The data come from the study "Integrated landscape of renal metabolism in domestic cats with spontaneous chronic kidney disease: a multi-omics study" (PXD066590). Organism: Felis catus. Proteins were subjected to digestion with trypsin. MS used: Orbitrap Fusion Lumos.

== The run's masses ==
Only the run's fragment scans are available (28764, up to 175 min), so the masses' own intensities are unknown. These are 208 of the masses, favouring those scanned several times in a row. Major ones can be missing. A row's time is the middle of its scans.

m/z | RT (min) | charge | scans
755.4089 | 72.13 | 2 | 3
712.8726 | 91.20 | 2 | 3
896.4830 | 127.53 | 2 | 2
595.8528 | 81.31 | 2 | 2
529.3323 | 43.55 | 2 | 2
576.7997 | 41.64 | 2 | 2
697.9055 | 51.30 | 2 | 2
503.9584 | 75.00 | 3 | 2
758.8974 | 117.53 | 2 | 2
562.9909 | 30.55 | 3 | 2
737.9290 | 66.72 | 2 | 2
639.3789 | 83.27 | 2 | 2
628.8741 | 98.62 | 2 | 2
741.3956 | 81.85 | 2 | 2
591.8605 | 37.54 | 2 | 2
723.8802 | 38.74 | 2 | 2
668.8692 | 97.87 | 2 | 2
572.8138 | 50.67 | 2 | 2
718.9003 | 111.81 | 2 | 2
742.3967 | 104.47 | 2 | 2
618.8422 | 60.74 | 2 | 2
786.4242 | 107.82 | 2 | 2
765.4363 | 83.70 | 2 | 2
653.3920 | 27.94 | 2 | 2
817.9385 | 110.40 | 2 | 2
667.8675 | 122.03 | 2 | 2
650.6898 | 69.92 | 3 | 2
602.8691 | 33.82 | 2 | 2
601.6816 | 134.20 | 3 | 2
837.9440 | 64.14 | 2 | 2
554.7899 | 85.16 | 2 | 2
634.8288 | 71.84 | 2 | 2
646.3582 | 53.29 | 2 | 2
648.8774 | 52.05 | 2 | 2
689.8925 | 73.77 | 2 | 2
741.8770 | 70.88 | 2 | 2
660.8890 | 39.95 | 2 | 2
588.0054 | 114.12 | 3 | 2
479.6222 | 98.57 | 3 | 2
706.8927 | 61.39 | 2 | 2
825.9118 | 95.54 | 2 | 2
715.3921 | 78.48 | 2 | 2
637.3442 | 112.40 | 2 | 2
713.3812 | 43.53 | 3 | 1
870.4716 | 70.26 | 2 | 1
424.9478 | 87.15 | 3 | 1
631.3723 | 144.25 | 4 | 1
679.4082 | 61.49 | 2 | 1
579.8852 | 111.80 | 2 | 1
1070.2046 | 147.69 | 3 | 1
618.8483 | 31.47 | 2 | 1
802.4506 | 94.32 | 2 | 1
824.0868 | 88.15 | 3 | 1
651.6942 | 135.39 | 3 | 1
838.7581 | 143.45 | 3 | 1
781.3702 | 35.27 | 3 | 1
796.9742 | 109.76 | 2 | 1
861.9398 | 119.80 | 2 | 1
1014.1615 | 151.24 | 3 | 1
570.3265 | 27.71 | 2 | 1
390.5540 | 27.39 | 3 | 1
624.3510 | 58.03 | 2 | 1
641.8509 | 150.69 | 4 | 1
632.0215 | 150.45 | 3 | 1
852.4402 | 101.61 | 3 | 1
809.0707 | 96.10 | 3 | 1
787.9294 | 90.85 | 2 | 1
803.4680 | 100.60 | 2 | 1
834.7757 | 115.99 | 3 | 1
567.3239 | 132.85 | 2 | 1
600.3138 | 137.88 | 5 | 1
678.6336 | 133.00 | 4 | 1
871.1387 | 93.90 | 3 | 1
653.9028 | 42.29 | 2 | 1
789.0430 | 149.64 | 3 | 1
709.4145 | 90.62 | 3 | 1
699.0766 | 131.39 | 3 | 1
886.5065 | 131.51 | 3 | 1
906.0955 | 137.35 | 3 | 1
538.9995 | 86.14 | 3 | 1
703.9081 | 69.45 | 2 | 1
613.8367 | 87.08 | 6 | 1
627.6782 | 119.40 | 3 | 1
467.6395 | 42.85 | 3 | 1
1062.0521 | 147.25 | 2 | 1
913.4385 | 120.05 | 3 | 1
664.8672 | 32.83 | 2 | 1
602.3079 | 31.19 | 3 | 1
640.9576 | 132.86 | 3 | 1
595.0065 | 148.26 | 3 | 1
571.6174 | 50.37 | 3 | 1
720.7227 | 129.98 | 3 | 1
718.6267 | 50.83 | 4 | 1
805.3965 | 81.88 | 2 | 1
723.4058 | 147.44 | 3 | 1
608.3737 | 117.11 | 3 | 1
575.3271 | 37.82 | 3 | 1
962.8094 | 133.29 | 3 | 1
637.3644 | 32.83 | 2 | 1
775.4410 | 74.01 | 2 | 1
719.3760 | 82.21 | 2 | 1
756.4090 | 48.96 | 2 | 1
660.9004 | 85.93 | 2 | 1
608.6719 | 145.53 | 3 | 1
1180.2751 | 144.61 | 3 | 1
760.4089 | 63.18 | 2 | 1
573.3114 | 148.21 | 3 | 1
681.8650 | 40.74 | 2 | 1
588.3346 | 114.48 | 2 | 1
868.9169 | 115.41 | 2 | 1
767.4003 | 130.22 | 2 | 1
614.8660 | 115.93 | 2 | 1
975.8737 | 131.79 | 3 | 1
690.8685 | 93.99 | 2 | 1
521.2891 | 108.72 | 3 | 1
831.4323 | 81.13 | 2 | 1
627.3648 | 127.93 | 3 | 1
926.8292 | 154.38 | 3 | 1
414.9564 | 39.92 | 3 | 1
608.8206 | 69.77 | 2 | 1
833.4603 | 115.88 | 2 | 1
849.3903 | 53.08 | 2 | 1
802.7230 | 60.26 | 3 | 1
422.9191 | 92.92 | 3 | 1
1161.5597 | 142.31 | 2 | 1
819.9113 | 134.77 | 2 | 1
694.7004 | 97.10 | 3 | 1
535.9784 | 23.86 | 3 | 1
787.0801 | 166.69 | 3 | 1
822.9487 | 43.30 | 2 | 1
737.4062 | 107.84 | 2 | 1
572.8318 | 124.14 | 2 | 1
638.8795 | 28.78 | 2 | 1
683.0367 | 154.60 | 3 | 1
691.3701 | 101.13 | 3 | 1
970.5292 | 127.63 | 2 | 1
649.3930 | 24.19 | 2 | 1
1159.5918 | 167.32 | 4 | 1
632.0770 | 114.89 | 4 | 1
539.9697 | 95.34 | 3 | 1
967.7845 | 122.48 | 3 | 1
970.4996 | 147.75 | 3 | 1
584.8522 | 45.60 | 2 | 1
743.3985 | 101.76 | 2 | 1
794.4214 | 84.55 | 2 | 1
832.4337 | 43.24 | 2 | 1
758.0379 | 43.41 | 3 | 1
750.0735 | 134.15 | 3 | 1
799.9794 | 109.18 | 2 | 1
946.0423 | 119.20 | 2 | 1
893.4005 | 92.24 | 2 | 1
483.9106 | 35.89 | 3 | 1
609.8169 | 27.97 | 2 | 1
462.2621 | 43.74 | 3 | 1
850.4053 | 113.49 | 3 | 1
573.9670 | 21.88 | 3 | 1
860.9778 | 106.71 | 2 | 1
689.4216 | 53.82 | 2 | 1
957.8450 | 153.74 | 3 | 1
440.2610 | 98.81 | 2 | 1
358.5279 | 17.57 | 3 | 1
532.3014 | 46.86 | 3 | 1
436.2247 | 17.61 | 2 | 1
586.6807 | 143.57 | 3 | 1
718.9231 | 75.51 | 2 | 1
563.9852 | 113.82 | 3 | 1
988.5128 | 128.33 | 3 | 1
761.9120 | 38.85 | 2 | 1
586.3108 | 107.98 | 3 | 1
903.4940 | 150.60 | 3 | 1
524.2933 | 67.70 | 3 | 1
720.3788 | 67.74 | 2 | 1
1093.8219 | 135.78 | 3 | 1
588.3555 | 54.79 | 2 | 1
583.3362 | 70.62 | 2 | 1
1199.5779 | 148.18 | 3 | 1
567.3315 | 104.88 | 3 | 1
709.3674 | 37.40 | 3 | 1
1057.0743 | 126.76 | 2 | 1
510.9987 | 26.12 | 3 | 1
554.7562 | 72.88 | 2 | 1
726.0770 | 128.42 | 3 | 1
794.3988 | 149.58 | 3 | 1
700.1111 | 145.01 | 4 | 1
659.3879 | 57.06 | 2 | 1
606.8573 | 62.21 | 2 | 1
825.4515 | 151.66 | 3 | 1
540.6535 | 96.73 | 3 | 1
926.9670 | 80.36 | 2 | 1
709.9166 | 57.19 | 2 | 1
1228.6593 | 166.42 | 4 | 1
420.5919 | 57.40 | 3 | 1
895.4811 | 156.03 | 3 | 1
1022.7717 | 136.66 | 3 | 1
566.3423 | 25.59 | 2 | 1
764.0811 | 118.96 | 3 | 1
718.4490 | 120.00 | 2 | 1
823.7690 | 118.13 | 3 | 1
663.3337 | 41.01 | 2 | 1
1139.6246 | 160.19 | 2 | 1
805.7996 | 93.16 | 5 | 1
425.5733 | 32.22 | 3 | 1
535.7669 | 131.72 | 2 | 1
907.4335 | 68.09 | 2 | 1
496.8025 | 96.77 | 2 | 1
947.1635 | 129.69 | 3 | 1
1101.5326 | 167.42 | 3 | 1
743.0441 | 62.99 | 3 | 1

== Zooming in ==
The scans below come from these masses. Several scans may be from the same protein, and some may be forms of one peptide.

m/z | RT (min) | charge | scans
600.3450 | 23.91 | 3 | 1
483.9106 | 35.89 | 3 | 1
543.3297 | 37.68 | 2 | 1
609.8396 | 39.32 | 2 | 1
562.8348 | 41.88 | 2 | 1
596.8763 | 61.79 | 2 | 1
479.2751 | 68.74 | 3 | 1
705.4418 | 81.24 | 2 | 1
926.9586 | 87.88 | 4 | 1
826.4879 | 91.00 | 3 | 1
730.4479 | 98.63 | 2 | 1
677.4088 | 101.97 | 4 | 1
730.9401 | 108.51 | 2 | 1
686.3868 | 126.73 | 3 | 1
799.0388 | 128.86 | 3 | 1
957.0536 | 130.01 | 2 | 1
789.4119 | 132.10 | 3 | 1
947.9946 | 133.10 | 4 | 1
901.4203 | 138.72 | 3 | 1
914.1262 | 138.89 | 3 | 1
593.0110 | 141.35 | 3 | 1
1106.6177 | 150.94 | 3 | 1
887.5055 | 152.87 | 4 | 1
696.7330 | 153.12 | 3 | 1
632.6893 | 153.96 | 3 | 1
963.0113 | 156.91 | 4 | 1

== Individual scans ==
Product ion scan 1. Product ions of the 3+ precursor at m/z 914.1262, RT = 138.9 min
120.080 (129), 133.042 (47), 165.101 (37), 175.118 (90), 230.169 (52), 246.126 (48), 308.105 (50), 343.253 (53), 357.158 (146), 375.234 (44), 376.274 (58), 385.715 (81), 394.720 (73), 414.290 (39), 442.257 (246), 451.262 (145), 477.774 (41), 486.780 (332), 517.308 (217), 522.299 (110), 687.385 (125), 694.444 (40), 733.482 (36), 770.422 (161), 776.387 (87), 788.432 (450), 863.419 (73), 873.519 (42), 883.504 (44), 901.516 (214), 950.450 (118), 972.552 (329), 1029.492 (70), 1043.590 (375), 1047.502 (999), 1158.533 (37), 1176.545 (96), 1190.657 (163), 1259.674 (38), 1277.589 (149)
Peak identities: {"175.12": "y1", "375.23": "y3", "517.31": "y5", "776.39": "y8", "863.42": "y9", "950.45": "y10", "1047.50": "y11", "1176.55": "y12", "1277.59": "y13", "343.25": "b1", "414.29": "b2", "687.39": "b5", "788.43": "b6", "901.52": "b7", "972.55": "b8", "1043.59": "b9", "1190.66": "b10", "1029.49": "y11-H2O", "1158.53": "y12-H2O", "770.42": "b6-H2O", "883.50": "b7-H2O", "873.52": "a7", "308.11": "internal FC[Carbamidomethyl]", "120.08": "immonium F", "133.04": "immonium C(cam)", "230.17": "cleaved tag"}
Suggested sequence: [TMT6plex]-LASGETIAAFC[Carbamidomethyl]LTEPSSGSDAASIR
Conf.: very strong
Competing matches: none close
Source protein: Very long-chain specific acyl-CoA dehydrogenase, mitochondrial (ACADVL, A0ABI7XMS7)

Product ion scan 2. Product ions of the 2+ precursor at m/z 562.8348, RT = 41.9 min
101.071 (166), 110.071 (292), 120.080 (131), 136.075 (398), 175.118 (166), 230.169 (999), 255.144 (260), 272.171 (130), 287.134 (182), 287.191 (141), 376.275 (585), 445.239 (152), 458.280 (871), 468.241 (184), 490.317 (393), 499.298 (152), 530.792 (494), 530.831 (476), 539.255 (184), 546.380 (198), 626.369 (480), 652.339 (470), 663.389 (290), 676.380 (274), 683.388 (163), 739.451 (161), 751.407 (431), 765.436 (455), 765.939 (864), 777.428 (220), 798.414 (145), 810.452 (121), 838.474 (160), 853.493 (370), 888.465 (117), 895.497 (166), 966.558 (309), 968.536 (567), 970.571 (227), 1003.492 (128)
Peak identities: {"175.12": "y1", "272.17": "y2", "499.30": "y4", "838.47": "y7", "287.19": "b1", "626.37": "b4", "739.45": "b5", "853.49": "b6", "255.14": "y2-NH3", "230.17": "cleaved tag"}
Suggested sequence: [TMT6plex]-GPIEINPR
Conf.: very strong
Competing matches: none close
Source protein: Enoyl reductase (ER) domain-containing protein (CRYZ, A0ABI7XTE9)

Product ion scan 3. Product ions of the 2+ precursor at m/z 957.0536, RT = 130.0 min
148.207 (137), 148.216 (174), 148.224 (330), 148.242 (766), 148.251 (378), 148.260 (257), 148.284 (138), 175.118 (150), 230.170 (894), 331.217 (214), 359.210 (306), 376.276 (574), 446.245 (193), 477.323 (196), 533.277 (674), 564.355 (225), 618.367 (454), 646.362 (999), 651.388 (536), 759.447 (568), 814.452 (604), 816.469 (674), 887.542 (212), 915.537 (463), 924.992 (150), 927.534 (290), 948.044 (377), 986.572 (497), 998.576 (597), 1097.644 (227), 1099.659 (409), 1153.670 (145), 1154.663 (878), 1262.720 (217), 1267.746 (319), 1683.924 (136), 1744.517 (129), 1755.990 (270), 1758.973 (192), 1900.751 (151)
Peak identities: {"376.28": "y1", "477.32": "y2", "564.36": "y3", "651.39": "y4", "814.45": "y5", "927.53": "y6", "998.58": "y7", "1097.64": "y8", "1154.66": "y9", "1267.75": "y10", "359.21": "b1", "446.25": "b2", "533.28": "b3", "646.36": "b4", "759.45": "b5", "816.47": "b6", "915.54": "b7", "986.57": "b8", "1099.66": "b9", "1262.72": "b10", "331.22": "a1", "618.37": "a4", "887.54": "a7", "948.04": "precursor-H2O++", "230.17": "cleaved tag"}
Suggested sequence: [TMT6plex]-ESSIIGVALYSSTK[TMT6plex]
Conf.: very strong
Competing matches: none close
Source protein: Enoyl reductase (ER) domain-containing protein (CRYZ, A0ABI7XTE9)

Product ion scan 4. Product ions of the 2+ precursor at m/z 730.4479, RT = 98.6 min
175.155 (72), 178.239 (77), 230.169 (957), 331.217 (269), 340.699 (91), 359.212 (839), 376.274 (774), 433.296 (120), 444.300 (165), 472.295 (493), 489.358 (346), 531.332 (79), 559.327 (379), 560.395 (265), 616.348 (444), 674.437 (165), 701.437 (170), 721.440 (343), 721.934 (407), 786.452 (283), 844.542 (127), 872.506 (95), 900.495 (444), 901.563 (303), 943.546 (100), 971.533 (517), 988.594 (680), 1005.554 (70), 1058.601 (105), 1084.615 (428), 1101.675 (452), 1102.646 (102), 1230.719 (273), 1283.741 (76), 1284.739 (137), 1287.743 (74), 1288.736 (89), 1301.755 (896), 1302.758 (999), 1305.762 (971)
Peak identities: {"376.27": "y1", "489.36": "y2", "560.40": "y3", "674.44": "y4", "844.54": "y6", "901.56": "y7", "988.59": "y8", "1101.68": "y9", "359.21": "b1", "472.30": "b2", "559.33": "b3", "616.35": "b4", "786.45": "b6", "900.50": "b7", "971.53": "b8", "1084.62": "b9", "331.22": "a1", "444.30": "a2", "531.33": "a3", "872.51": "a7", "721.44": "precursor-H2O++", "721.93": "precursor-NH3++", "230.17": "cleaved tag"}
Suggested sequence: [TMT6plex]-ELSGLGNALK[TMT6plex]
Conf.: very strong
Competing matches: none close
Source protein: Very long-chain specific acyl-CoA dehydrogenase, mitochondrial (ACADVL, A0ABI7XMS7)

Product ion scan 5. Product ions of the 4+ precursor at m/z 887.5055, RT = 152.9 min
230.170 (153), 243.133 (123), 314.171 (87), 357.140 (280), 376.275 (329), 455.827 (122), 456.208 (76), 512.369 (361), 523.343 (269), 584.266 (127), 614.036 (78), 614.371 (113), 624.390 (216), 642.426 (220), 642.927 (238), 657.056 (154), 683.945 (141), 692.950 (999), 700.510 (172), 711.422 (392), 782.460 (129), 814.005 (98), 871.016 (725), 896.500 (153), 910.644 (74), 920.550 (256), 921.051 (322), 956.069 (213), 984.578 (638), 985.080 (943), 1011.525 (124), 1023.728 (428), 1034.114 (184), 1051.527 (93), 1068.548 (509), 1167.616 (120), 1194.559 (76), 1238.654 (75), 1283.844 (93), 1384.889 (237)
Peak identities: {"376.28": "y1", "523.34": "y2", "624.39": "y3", "711.42": "y4", "782.46": "y5", "896.50": "y6", "1011.53": "y7", "1068.55": "y8", "1167.62": "y9", "1238.65": "y10", "700.51": "b2", "910.64": "b4", "455.83": "b4++", "1023.73": "b5", "512.37": "b5++", "1283.84": "b7", "642.43": "b7++", "1384.89": "b8", "692.95": "b8++", "871.02": "b12++", "920.55": "b13++", "956.07": "b14++", "984.58": "b15++", "1034.11": "b16++", "1051.53": "y8-NH3", "683.95": "b8-H2O++", "243.13": "internal IE", "314.17": "internal IEA", "357.14": "internal PGSD", "456.21": "internal PGSDV", "230.17": "cleaved tag", "642.93": "b7++ isotope", "921.05": "b13++ isotope", "985.08": "b15++ isotope"}
Suggested sequence: [TMT6plex]-IK[TMT6plex]PLLPYTPGSDVAGVIEAVGDNASTFK[TMT6plex]
Conf.: very strong
Competing matches: none close
Source protein: Enoyl reductase (ER) domain-containing protein (CRYZ, A0ABI7XTE9)

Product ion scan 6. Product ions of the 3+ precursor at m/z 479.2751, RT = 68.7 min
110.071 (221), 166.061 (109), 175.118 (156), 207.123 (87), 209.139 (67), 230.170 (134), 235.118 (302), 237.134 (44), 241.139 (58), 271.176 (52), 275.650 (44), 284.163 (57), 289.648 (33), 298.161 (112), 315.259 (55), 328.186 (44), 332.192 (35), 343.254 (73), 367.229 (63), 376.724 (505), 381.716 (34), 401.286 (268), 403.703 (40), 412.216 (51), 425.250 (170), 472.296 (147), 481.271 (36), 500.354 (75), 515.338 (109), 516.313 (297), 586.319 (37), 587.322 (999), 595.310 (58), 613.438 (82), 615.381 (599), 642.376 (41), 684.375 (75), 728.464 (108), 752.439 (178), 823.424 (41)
Peak identities: {"175.12": "y1", "401.29": "y3", "516.31": "y4", "615.38": "y5", "752.44": "y6", "376.72": "y6++", "425.25": "y7++", "343.25": "b1", "472.30": "b2", "587.32": "b3", "684.38": "b4", "271.18": "y2-NH3", "315.26": "a1", "207.12": "internal PH-CO", "209.14": "internal HV-CO", "235.12": "internal PH", "237.13": "internal HV", "328.19": "internal VDI", "110.07": "immonium H", "230.17": "cleaved tag"}
Suggested sequence: [TMT6plex]-LEDPHVDIIR
Conf.: very strong
Competing matches: none close
Source protein: Transmembrane protein 43 (TMEM43, A0ABI7XBY5)

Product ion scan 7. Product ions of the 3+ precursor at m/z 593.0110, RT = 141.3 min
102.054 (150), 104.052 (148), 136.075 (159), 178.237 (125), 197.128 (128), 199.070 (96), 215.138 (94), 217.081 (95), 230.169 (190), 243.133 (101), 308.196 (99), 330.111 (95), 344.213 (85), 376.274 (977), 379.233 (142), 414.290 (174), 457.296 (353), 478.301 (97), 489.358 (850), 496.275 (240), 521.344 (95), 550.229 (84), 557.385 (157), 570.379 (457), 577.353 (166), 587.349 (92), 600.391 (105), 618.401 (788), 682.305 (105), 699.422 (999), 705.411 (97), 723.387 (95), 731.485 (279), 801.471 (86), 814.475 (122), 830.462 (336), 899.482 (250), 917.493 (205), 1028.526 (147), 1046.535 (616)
Peak identities: {"376.27": "y1", "489.36": "y2", "618.40": "y3", "731.49": "y4", "344.21": "b1", "457.30": "b2", "570.38": "b3", "699.42": "b4", "830.46": "b5", "917.49": "b6", "1046.54": "b7", "600.39": "y3-H2O", "899.48": "b6-H2O", "1028.53": "b7-H2O", "199.07": "internal SE-H2O", "215.14": "internal IE-CO", "217.08": "internal SE", "243.13": "internal IE", "102.05": "immonium E", "104.05": "immonium M", "230.17": "cleaved tag"}
Suggested sequence: [TMT6plex]-NLIEMSELEIK[TMT6plex]
Conf.: very strong
Competing matches: none close
Source protein: Sorting nexin 5 (SNX5, A0ABI7VXB1)

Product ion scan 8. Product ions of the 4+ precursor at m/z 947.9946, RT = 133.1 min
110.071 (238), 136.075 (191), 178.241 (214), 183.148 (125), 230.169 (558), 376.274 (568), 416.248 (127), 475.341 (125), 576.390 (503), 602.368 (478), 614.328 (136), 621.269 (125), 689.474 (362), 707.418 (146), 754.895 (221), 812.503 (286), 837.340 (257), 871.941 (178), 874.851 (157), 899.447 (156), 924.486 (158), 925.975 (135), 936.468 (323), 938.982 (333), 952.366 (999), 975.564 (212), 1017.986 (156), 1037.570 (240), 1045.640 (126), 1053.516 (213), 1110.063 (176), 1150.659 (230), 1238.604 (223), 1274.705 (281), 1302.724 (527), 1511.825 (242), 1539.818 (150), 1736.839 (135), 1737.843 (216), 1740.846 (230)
Peak identities: {"376.27": "y1", "602.37": "y3", "812.50": "y5", "975.56": "y6", "754.90": "b13++", "871.94": "b15++", "936.47": "b16++", "1017.99": "b17++", "1053.52": "b18++", "1110.06": "b19++", "1238.60": "b22++", "110.07": "immonium H", "136.08": "immonium Y", "230.17": "cleaved tag"}
Suggested sequence: [TMT6plex]-GDRVFTTSTISGGYAEYALAADHTVYPLPEK[TMT6plex] via the M+1 peak
Conf.: strong
Competing matches: none close
Source protein: Enoyl reductase (ER) domain-containing protein (CRYZ, A0ABI7XTE9)

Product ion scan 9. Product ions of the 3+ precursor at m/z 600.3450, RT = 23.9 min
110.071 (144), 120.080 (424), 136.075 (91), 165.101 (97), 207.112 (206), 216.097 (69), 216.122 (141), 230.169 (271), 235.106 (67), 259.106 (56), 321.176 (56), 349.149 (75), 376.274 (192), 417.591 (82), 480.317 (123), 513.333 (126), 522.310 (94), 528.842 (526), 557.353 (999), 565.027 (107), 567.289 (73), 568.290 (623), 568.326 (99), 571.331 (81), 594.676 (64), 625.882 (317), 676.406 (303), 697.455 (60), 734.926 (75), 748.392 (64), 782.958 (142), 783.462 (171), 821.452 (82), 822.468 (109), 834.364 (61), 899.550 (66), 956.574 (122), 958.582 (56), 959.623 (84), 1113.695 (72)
Peak identities: {"376.27": "y1", "959.62": "y4", "480.32": "y4++", "528.84": "y5++", "1113.70": "y6", "557.35": "y6++", "625.88": "y7++", "676.41": "y8++", "782.96": "y11++", "522.31": "y11+++", "571.33": "y12+++", "235.11": "b2", "349.15": "b4", "207.11": "a2", "110.07": "immonium H", "120.08": "immonium F", "230.17": "cleaved tag", "783.46": "y11++ isotope"}
Suggested sequence: SFGGVTHGPPEK[TMT6plex]K[TMT6plex]
Conf.: very strong
Competing matches: none close
Source protein: Very long-chain specific acyl-CoA dehydrogenase, mitochondrial (ACADVL, A0ABI7XMS7)

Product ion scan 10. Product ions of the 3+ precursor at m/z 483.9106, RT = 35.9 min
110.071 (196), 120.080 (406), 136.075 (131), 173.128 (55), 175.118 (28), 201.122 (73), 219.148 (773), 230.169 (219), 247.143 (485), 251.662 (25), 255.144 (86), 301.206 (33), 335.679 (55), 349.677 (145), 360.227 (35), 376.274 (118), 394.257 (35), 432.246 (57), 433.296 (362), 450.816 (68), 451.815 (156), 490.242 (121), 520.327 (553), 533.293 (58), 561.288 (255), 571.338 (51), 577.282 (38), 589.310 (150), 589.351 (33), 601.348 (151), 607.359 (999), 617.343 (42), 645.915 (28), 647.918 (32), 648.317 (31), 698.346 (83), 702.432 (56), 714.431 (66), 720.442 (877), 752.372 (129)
Peak identities: {"175.12": "y1", "490.24": "y4", "589.31": "y5", "752.37": "y6", "301.21": "b1", "432.25": "b2", "561.29": "b3", "698.35": "b4", "349.68": "b4++", "255.14": "y2-NH3", "533.29": "a3", "110.07": "immonium H", "136.08": "immonium Y", "230.17": "cleaved tag"}
Suggested sequence: [TMT6plex]-AMEHYVSMPR
Conf.: very strong
Competing matches: none close
Source protein: All-trans-retinol 13,14-reductase (RETSAT, A0ABI7W0M5)

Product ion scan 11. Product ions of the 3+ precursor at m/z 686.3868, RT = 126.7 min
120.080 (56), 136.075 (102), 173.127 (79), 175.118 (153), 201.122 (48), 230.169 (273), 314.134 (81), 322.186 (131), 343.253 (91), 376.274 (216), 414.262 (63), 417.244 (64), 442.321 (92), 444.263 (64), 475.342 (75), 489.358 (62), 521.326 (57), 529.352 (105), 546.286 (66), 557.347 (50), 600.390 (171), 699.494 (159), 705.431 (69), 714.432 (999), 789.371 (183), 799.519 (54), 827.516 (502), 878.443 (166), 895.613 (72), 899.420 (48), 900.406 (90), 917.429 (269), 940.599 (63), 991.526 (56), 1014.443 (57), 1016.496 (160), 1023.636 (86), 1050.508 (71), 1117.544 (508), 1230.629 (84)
Peak identities: {"175.12": "y1", "417.24": "y3", "546.29": "y4", "789.37": "y6", "917.43": "y7", "1016.50": "y8", "1117.54": "y9", "1230.63": "y10", "343.25": "b1", "442.32": "b2", "529.35": "b3", "600.39": "b4", "714.43": "b5", "827.52": "b6", "940.60": "b7", "899.42": "y7-H2O", "900.41": "y7-NH3", "1023.64": "b8-H2O", "799.52": "a6", "173.13": "internal TV-CO", "201.12": "internal TV", "230.17": "cleaved tag"}
Suggested sequence: [TMT6plex]-LVSANLITVQNEELER
Conf.: very strong
Competing matches: none close
Source protein: Arsenite methyltransferase (AS3MT, A0ABI7W0I4)

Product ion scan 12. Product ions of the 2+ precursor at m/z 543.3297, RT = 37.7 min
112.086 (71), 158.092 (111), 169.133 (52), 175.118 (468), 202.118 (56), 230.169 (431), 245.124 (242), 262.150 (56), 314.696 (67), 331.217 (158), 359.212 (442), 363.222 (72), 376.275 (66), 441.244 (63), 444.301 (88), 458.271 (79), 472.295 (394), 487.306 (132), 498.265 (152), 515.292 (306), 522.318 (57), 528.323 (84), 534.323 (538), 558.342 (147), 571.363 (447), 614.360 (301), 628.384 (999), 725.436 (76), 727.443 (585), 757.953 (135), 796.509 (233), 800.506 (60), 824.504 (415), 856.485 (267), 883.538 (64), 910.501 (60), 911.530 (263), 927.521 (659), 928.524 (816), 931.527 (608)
Peak identities: {"175.12": "y1", "262.15": "y2", "458.27": "y4", "515.29": "y5", "614.36": "y6", "727.44": "y7", "359.21": "b1", "472.30": "b2", "571.36": "b3", "628.38": "b4", "725.44": "b5", "824.50": "b6", "911.53": "b7", "158.09": "y1-NH3", "245.12": "y2-NH3", "441.24": "y4-NH3", "498.27": "y5-NH3", "331.22": "a1", "444.30": "a2", "796.51": "a6", "883.54": "a7", "534.32": "precursor-H2O++", "112.09": "immonium R-NH3", "230.17": "cleaved tag"}
Suggested sequence: [TMT6plex]-ELVGPVSR
Conf.: very strong
Competing matches: none close
Source protein: Very long-chain specific acyl-CoA dehydrogenase, mitochondrial (ACADVL, A0ABI7XMS7)

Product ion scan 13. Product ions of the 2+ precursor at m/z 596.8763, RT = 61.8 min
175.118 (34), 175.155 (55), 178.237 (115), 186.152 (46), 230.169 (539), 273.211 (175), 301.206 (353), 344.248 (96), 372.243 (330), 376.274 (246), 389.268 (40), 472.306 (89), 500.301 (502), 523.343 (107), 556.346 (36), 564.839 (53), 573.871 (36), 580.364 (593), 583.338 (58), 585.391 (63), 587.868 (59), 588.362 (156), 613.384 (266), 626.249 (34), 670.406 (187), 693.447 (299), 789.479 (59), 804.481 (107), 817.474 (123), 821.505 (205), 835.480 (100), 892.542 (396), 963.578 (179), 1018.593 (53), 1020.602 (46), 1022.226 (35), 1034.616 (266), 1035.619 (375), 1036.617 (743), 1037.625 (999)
Peak identities: {"376.27": "y1", "523.34": "y2", "580.36": "y3", "693.45": "y4", "821.51": "y5", "892.54": "y6", "301.21": "b1", "372.24": "b2", "500.30": "b3", "613.38": "b4", "670.41": "b5", "817.47": "b6", "804.48": "y5-NH3", "273.21": "a1", "344.25": "a2", "472.31": "a3", "585.39": "a4", "789.48": "a6", "587.87": "precursor-H2O++", "588.36": "precursor-NH3++", "230.17": "cleaved tag"}
Suggested sequence: [TMT6plex]-AAQLGFK[TMT6plex]
Conf.: very strong
Competing matches: none close
Source protein: Dihydrolipoyl dehydrogenase (DLD, A0ABI7X6D9)

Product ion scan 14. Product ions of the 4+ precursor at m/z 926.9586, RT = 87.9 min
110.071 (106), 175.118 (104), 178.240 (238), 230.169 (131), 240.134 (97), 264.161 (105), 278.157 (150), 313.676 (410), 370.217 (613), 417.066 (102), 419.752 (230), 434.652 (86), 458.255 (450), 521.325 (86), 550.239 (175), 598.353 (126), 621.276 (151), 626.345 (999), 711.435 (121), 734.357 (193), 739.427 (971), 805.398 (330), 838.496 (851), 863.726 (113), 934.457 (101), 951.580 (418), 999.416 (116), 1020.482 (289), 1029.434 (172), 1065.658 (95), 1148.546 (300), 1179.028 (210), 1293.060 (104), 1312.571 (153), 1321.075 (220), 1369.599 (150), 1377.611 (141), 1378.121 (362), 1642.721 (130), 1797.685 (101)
Peak identities: {"175.12": "y1", "550.24": "y4", "621.28": "y5", "734.36": "y6", "805.40": "y7", "1020.48": "y9", "1148.55": "y11", "1377.61": "y13", "1642.72": "y15", "1029.43": "y18++", "1321.08": "y24++", "458.26": "b2", "626.35": "b4", "739.43": "b5", "838.50": "b6", "951.58": "b7", "1312.57": "y24-NH3++", "598.35": "a4", "711.44": "a5", "110.07": "immonium H", "230.17": "cleaved tag"}
Suggested sequence: [TMT6plex]-NNPAIVIIGNNGQIHYDHQNDGASQALASC[Carbamidomethyl]QR
Conf.: very strong
Competing matches: none close
Source protein: L-type lectin-like domain-containing protein (LMAN1, A0ABI7XWC2)

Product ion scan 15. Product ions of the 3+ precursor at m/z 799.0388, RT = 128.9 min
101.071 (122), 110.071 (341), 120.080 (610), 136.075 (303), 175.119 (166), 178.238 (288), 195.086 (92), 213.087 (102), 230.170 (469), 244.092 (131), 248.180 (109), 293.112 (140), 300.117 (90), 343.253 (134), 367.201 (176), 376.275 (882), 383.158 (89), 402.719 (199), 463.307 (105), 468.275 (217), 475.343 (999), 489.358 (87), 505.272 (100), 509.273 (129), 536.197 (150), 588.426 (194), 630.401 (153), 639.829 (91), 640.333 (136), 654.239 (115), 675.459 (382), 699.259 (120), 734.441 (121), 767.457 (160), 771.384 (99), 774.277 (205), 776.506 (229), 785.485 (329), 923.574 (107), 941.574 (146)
Peak identities: {"376.28": "y1", "475.34": "y2", "588.43": "y3", "675.46": "y4", "776.51": "y5", "923.57": "y6", "293.11": "b2", "536.20": "b4", "699.26": "b5", "640.33": "y9-NH3++", "213.09": "internal PD", "244.09": "internal DQ", "300.12": "internal PDS", "101.07": "immonium Q", "120.08": "immonium F", "136.08": "immonium Y", "230.17": "cleaved tag"}
Suggested sequence: YEDQYPDSTEEDFTSLVK[TMT6plex]
Conf.: very strong
Competing matches: none close
Source protein: Secreted phosphoprotein 1 (SPP1, A0ABI7YLQ3)

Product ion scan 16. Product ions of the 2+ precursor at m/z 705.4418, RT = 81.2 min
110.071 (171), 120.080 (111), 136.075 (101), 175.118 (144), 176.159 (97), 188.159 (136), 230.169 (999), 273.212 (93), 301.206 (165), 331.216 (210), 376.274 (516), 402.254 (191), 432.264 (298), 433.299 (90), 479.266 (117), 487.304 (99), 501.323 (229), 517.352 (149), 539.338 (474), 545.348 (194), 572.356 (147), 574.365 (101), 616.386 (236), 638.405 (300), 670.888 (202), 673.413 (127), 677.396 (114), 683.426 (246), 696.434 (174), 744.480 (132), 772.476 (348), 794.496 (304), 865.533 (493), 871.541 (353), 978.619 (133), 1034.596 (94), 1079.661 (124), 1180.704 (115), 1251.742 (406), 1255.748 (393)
Peak identities: {"376.27": "y1", "539.34": "y2", "638.41": "y3", "865.53": "y5", "1079.66": "y7", "331.22": "b1", "545.35": "b3", "772.48": "b5", "871.54": "b6", "1034.60": "b7", "517.35": "a3", "744.48": "a5", "696.43": "precursor-H2O++", "136.08": "immonium Y", "230.17": "cleaved tag"}
Suggested sequence: [TMT6plex]-TITLNVYK[TMT6plex]
Conf.: strong
Competing matches: none close
Source protein: C-type lectin domain containing 16A (CLEC16A, A0ABI7W9D2)

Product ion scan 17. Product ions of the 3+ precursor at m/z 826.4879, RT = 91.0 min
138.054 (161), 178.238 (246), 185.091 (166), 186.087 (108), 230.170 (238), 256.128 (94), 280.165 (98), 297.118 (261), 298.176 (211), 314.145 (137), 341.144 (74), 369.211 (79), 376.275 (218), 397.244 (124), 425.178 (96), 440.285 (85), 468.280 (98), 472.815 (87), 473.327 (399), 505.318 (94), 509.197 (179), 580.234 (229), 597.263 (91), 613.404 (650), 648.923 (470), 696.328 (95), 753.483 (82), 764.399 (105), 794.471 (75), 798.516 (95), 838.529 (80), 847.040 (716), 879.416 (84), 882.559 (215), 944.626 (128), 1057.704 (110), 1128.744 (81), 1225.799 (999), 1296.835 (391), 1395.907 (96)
Peak identities: {"376.28": "y1", "473.33": "y2", "944.63": "y4", "472.82": "y4++", "1057.70": "y5", "1128.74": "y6", "1225.80": "y7", "613.40": "y7++", "1296.84": "y8", "648.92": "y8++", "1395.91": "y9", "798.52": "y11++", "847.04": "y12++", "882.56": "y13++", "186.09": "b2", "314.15": "b3", "838.53": "y12-NH3++", "297.12": "b3-NH3", "425.18": "b4-H2O", "597.26": "b6-H2O", "696.33": "b7-H2O", "185.09": "internal PS", "256.13": "internal APS", "280.17": "internal PSL-H2O", "298.18": "internal PSL", "369.21": "internal APSL", "397.24": "internal PSLV", "468.28": "internal PSLVA", "753.48": "internal PALNK[TMT6plex]", "230.17": "cleaved tag"}
Suggested sequence: QGQETAVAPSLVAPALNK[TMT6plex]PK[TMT6plex]
Conf.: very strong
Competing matches: none close
Source protein: End-binding protein 1 (MAPRE1, A0ABI7ZAR0)

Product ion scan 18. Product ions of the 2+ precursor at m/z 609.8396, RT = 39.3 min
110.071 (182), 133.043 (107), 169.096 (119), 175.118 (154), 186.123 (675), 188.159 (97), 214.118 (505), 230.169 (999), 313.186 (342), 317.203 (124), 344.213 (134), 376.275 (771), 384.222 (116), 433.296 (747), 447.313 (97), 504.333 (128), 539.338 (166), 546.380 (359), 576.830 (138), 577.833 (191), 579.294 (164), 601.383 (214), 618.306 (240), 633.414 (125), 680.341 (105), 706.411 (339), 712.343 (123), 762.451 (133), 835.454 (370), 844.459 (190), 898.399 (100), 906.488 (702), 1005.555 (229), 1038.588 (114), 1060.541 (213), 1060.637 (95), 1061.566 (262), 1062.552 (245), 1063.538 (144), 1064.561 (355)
Peak identities: {"376.28": "y1", "433.30": "y2", "546.38": "y3", "706.41": "y4", "835.45": "y5", "906.49": "y6", "1005.56": "y7", "214.12": "b2", "313.19": "b3", "384.22": "b4", "186.12": "a2", "133.04": "immonium C(cam)", "230.17": "cleaved tag"}
Suggested sequence: NVVAEC[Carbamidomethyl]LGK[TMT6plex]
Conf.: very strong
Competing matches: none close
Source protein: TATA-binding protein interacting (TIP20) domain-containing protein (CAND1, A0ABI7XIP5)

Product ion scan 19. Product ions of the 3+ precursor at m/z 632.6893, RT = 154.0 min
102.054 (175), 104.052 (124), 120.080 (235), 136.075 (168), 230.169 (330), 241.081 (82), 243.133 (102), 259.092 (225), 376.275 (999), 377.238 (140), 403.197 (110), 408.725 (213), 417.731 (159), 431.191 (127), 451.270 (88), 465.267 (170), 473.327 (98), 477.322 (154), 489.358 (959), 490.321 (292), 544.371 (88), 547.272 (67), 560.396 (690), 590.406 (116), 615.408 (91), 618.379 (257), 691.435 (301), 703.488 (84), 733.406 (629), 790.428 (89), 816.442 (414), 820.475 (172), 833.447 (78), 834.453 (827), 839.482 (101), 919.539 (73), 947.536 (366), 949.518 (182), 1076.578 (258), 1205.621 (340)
Peak identities: {"376.28": "y1", "489.36": "y2", "560.40": "y3", "691.44": "y4", "820.48": "y5", "949.52": "y6", "377.24": "b1", "490.32": "b2", "618.38": "b3", "733.41": "b4", "834.45": "b5", "947.54": "b6", "1076.58": "b7", "1205.62": "b8", "816.44": "b5-H2O", "919.54": "a6", "241.08": "internal EE-H2O", "243.13": "internal IE", "259.09": "internal EE", "102.05": "immonium E", "104.05": "immonium M", "120.08": "immonium F", "230.17": "cleaved tag"}
Suggested sequence: [TMT6plex]-FLQDTIEEMALK[TMT6plex]
Conf.: very strong
Competing matches: none close
Source protein: Mitochondrial proton/calcium exchanger protein (LETM1, A0ABI7YK53)

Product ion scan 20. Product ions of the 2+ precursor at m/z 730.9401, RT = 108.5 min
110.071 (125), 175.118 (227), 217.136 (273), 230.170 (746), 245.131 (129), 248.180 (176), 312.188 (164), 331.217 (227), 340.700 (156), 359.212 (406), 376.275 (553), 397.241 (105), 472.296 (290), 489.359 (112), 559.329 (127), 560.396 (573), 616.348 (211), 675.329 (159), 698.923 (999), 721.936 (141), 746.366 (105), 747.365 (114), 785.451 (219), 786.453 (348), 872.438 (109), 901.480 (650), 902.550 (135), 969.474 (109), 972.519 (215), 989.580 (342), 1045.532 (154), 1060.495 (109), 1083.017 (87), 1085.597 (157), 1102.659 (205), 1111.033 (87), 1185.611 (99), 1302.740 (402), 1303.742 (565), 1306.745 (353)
Against scan 4, the neutral mass is about 0.98 Da heavier. The peaks in common include that scan's b1, b2, b3, b4, b6, y1, y2 and y3. Moved by the same mass: scan 4's b7 to 901.48, b8 to 972.52, b9 to 1085.60, y7 to 902.55, y8 to 989.58.
Peak identities: {"376.28": "y1", "489.36": "y2", "560.40": "y3", "902.55": "y7", "989.58": "y8", "1102.66": "y9", "359.21": "b1", "472.30": "b2", "559.33": "b3", "616.35": "b4", "786.45": "b6", "901.48": "b7", "972.52": "b8", "1085.60": "b9", "331.22": "a1", "721.94": "precursor-H2O++", "230.17": "cleaved tag"}
Suggested sequence: [TMT6plex]-ELSGLGN[Deamidated]ALK[TMT6plex]
Conf.: very strong
Competing matches: none close
Source protein: Very long-chain specific acyl-CoA dehydrogenase, mitochondrial (ACADVL, A0ABI7XMS7)

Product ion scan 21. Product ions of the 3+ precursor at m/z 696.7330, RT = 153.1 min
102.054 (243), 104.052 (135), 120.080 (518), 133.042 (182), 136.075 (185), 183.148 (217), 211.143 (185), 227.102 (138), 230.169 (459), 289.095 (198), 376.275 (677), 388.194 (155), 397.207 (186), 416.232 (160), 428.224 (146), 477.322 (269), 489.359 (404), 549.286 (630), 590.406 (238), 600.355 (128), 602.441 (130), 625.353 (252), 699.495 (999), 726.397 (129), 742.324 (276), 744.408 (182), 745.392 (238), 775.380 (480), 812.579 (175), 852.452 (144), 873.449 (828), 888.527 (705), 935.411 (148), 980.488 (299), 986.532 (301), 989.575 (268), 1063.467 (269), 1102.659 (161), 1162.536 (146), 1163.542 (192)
Peak identities: {"888.53": "y7", "989.58": "y8", "1102.66": "y9", "416.23": "b2", "744.41": "b6", "873.45": "b7", "986.53": "b8", "625.35": "b5-H2O", "726.40": "b6-H2O", "102.05": "immonium E", "136.08": "immonium Y", "230.17": "cleaved tag"}
Suggested sequence: [TMT6plex]-ADLGGTEILTPLQVIYR
Conf.: strong
Competing matches: none close
Source protein: von Willebrand factor A domain containing 5A (VWA5A, A0ABI7Z450)
Another precursor seems to contribute: [TMT6plex]-FGDPEC[Carbamidomethyl]QVILPLLK[TMT6plex] [z=3] - y1 376.28, y2 489.36, b3 549.29, y3 602.44, y4 699.50, b5 775.38, y5 812.58, b6 935.41, b7 1063.47, b8 1162.54

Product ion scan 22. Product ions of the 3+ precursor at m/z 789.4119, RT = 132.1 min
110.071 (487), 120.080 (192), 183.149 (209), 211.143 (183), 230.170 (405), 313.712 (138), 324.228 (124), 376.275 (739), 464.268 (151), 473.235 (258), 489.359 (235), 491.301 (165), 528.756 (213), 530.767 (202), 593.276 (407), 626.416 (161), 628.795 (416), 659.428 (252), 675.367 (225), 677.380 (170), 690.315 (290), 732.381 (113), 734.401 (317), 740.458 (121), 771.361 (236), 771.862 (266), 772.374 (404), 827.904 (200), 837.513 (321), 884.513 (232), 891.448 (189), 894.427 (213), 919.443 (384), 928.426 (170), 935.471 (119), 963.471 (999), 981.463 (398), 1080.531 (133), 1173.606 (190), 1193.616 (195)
Peak identities: {"376.28": "y1", "491.30": "y2", "677.38": "y3", "734.40": "y4", "894.43": "y5", "981.46": "y6", "1080.53": "y7", "1193.62": "y8", "464.27": "b2", "675.37": "b4", "963.47": "b7", "1173.61": "b9", "935.47": "a7", "324.23": "internal PII", "120.08": "immonium F", "230.17": "cleaved tag"}
Suggested sequence: [TMT6plex]-FSPNSSNPIIVSC[Carbamidomethyl]GWDK[TMT6plex]
Conf.: very strong
Competing matches: none close
Source protein: Small ribosomal subunit protein RACK1 (RACK1, A0ABI7Z9T3)

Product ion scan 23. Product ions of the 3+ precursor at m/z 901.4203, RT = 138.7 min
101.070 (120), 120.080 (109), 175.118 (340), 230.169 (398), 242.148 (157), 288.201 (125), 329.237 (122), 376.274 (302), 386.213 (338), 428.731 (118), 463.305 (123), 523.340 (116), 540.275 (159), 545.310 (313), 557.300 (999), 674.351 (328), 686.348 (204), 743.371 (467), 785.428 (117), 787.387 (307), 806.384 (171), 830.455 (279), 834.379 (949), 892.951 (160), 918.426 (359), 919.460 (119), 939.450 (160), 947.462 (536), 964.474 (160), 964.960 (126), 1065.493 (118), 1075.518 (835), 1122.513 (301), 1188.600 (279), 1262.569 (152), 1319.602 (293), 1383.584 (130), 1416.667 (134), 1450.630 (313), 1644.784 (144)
Peak identities: {"175.12": "y1", "557.30": "y5", "686.35": "y6", "787.39": "y7", "918.43": "y8", "1065.49": "y9", "1122.51": "y10", "1383.58": "y13", "329.24": "b1", "545.31": "b3", "674.35": "b4", "834.38": "b5", "947.46": "b6", "1075.52": "b7", "1188.60": "b8", "540.28": "y5-NH3", "1262.57": "y12-CH4SO", "1319.60": "y13-CH4SO", "1450.63": "y14-CH4SO", "1416.67": "b11-NH3", "806.38": "a5", "242.15": "internal IQ", "101.07": "immonium Q", "120.08": "immonium F", "230.17": "cleaved tag"}
Suggested sequence: [TMT6plex]-VTDEC[Carbamidomethyl]IQIMGGM[Oxidation]GFMTEPGVER
Conf.: strong
Competing matches: [TMT6plex]-VTDEC[Carbamidomethyl]IQIM[Oxidation]GGMGFMTEPGVER (very weak)
Same sequence; the site is what is uncertain.
Source protein: Very long-chain specific acyl-CoA dehydrogenase, mitochondrial (ACADVL, A0ABI7XMS7)

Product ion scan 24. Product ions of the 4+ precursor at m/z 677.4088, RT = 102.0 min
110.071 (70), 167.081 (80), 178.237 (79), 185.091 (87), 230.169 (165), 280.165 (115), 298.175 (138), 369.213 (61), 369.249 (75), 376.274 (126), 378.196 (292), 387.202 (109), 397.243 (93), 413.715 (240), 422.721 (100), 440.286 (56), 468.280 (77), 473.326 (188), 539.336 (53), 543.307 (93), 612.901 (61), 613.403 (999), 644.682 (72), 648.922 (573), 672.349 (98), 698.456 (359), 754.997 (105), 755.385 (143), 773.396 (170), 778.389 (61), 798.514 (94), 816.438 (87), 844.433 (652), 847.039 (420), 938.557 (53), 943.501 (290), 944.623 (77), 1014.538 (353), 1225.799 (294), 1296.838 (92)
Relative to scan 17, the neutral mass is about 229.16 Da heavier. Shared peaks include scan 17's y2, y4, y7, y7++, y8, y8++, y11++ and y12++. Shifted by that mass: that scan's b3 to 543.31.
Peak identities: {"376.27": "y1", "473.33": "y2", "944.62": "y4", "1225.80": "y7", "613.40": "y7++", "1296.84": "y8", "648.92": "y8++", "698.46": "y9++", "755.00": "y10++", "798.51": "y11++", "847.04": "y12++", "543.31": "b3", "672.35": "b4", "773.40": "b5", "844.43": "b6", "943.50": "b7", "1014.54": "b8", "755.39": "b5-H2O", "816.44": "a6", "167.08": "internal PS-H2O", "185.09": "internal PS", "280.17": "internal PSL-H2O", "298.18": "internal PSL", "369.21": "internal APSL", "397.24": "internal PSLV", "468.28": "internal PSLVA", "230.17": "cleaved tag"}
Suggested sequence: [TMT6plex]-QGQETAVAPSLVAPALNK[TMT6plex]PK[TMT6plex]
Conf.: very strong
Competing matches: none close
Source protein: End-binding protein 1 (MAPRE1, A0ABI7ZAR0)

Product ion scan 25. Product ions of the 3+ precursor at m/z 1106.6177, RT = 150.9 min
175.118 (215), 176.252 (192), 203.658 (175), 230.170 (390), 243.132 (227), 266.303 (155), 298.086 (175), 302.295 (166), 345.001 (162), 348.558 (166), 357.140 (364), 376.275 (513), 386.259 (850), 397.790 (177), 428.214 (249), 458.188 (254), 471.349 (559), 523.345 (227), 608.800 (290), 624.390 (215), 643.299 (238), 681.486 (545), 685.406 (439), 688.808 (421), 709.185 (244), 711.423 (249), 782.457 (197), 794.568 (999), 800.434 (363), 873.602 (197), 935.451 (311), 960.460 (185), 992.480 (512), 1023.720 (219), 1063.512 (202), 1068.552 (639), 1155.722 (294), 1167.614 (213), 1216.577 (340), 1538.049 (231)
Compared with scan 5, the neutral mass is about 229.16 Da lighter. The peaks in common include scan 5's y1, y2, y3, y4, y5, y8 and y9. Moved by the same mass, divided by the ion's charge: scan 5's b2 to 471.35, b4 to 681.49, b5 to 794.57, b5++ to 397.79, b8 to 1155.72.
Peak identities: {"376.28": "y1", "523.35": "y2", "624.39": "y3", "711.42": "y4", "782.46": "y5", "1068.55": "y8", "1167.61": "y9", "471.35": "b2", "681.49": "b4", "794.57": "b5", "397.79": "b5++", "1155.72": "b8", "873.60": "b6-H2O", "357.14": "internal PGSD", "230.17": "cleaved tag"}
Suggested sequence: IK[TMT6plex]PLLPYTPGSDVAGVIEAVGDNASTFK[TMT6plex]
Conf.: strong
Competing matches: none close
Source protein: Enoyl reductase (ER) domain-containing protein (CRYZ, A0ABI7XTE9)

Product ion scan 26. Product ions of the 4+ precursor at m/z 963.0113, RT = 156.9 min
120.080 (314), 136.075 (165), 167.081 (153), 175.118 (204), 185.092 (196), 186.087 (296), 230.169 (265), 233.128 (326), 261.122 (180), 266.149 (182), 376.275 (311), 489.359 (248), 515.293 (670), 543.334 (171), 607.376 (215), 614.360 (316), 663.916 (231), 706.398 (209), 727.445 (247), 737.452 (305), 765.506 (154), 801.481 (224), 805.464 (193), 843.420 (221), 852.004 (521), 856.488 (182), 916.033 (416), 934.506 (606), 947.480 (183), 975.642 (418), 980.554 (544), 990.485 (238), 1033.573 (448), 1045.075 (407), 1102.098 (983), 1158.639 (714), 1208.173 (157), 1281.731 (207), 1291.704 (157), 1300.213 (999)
Against scan 12, the neutral mass is about 2763.37 Da heavier. Shared peaks include scan 12's y1, y5, y6 and y7.
Peak identities: {"175.12": "y1", "515.29": "y5", "614.36": "y6", "727.45": "y7", "856.49": "y8", "607.38": "y9++", "663.92": "y10++", "737.45": "y11++", "801.48": "y12++", "852.00": "y13++", "916.03": "y14++", "980.55": "y15++", "1045.08": "y16++", "1102.10": "y17++", "1158.64": "y18++", "1208.17": "y19++", "1300.21": "y21++", "186.09": "b2", "843.42": "b8", "990.49": "b9", "1291.70": "y21-NH3++", "167.08": "internal PS-H2O", "185.09": "internal PS", "233.13": "internal PY-CO", "261.12": "internal PY", "120.08": "immonium F", "136.08": "immonium Y", "230.17": "cleaved tag"}
Suggested sequence: GQLTTDQVFPYPSVLNEEQTQFLK[TMT6plex]ELVGPVSR
Conf.: very strong
Competing matches: none close
Source protein: Very long-chain specific acyl-CoA dehydrogenase, mitochondrial (ACADVL, A0ABI7XMS7)

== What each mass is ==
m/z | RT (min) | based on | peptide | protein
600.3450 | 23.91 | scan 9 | SFGGVTHGPPEK[TMT6plex]K[TMT6plex] | ACADVL
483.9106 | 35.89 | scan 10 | [TMT6plex]-AMEHYVSMPR | RETSAT
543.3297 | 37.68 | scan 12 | [TMT6plex]-ELVGPVSR | ACADVL
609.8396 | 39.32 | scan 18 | NVVAEC[Carbamidomethyl]LGK[TMT6plex] | CAND1
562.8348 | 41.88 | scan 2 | [TMT6plex]-GPIEINPR | CRYZ
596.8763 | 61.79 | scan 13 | [TMT6plex]-AAQLGFK[TMT6plex] | DLD
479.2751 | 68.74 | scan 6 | [TMT6plex]-LEDPHVDIIR | TMEM43
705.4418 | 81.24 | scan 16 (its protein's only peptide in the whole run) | [TMT6plex]-TITLNVYK[TMT6plex] | CLEC16A (rests on one peptide)
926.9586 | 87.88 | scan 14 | [TMT6plex]-NNPAIVIIGNNGQIHYDHQNDGASQALASC[Carbamidomethyl]QR | LMAN1
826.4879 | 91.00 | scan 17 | QGQETAVAPSLVAPALNK[TMT6plex]PK[TMT6plex] | MAPRE1
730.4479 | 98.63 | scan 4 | [TMT6plex]-ELSGLGNALK[TMT6plex] | ACADVL
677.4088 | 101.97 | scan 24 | [TMT6plex]-QGQETAVAPSLVAPALNK[TMT6plex]PK[TMT6plex] | MAPRE1
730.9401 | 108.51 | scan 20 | [TMT6plex]-ELSGLGN[Deamidated]ALK[TMT6plex] | ACADVL
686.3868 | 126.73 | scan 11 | [TMT6plex]-LVSANLITVQNEELER | AS3MT
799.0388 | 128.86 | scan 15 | YEDQYPDSTEEDFTSLVK[TMT6plex] | SPP1
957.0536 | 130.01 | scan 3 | [TMT6plex]-ESSIIGVALYSSTK[TMT6plex] | CRYZ
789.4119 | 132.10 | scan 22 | [TMT6plex]-FSPNSSNPIIVSC[Carbamidomethyl]GWDK[TMT6plex] | RACK1
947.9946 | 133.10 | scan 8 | [TMT6plex]-GDRVFTTSTISGGYAEYALAADHTVYPLPEK[TMT6plex] via the M+1 peak | CRYZ
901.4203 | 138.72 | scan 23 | [TMT6plex]-VTDEC[Carbamidomethyl]IQIMGGM[Oxidation]GFMTEPGVER (site uncertain) | ACADVL
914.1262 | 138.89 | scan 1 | [TMT6plex]-LASGETIAAFC[Carbamidomethyl]LTEPSSGSDAASIR | ACADVL
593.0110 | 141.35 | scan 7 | [TMT6plex]-NLIEMSELEIK[TMT6plex] | SNX5
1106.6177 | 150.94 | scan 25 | IK[TMT6plex]PLLPYTPGSDVAGVIEAVGDNASTFK[TMT6plex] | CRYZ
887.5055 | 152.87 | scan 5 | [TMT6plex]-IK[TMT6plex]PLLPYTPGSDVAGVIEAVGDNASTFK[TMT6plex] | CRYZ
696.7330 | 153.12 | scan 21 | [TMT6plex]-ADLGGTEILTPLQVIYR | VWA5A
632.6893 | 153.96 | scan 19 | [TMT6plex]-FLQDTIEEMALK[TMT6plex] | LETM1
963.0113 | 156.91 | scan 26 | GQLTTDQVFPYPSVLNEEQTQFLK[TMT6plex]ELVGPVSR | ACADVL

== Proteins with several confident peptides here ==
- Scans 1, 4, 9, 12, 20, 23 and 26: 6 peptides of Very long-chain specific acyl-CoA dehydrogenase, mitochondrial (ACADVL, A0ABI7XMS7). These scans cover residues 80-111, 205-229, 287-299, 429-450 and 483-492 of its 655 residues.
- Scans 2, 3, 5, 8 and 25: 4 peptides of Enoyl reductase (ER) domain-containing protein (CRYZ, A0ABI7XTE9). These scans cover residues 82-109, 111-141, 271-278 and 284-297 of its 351 residues.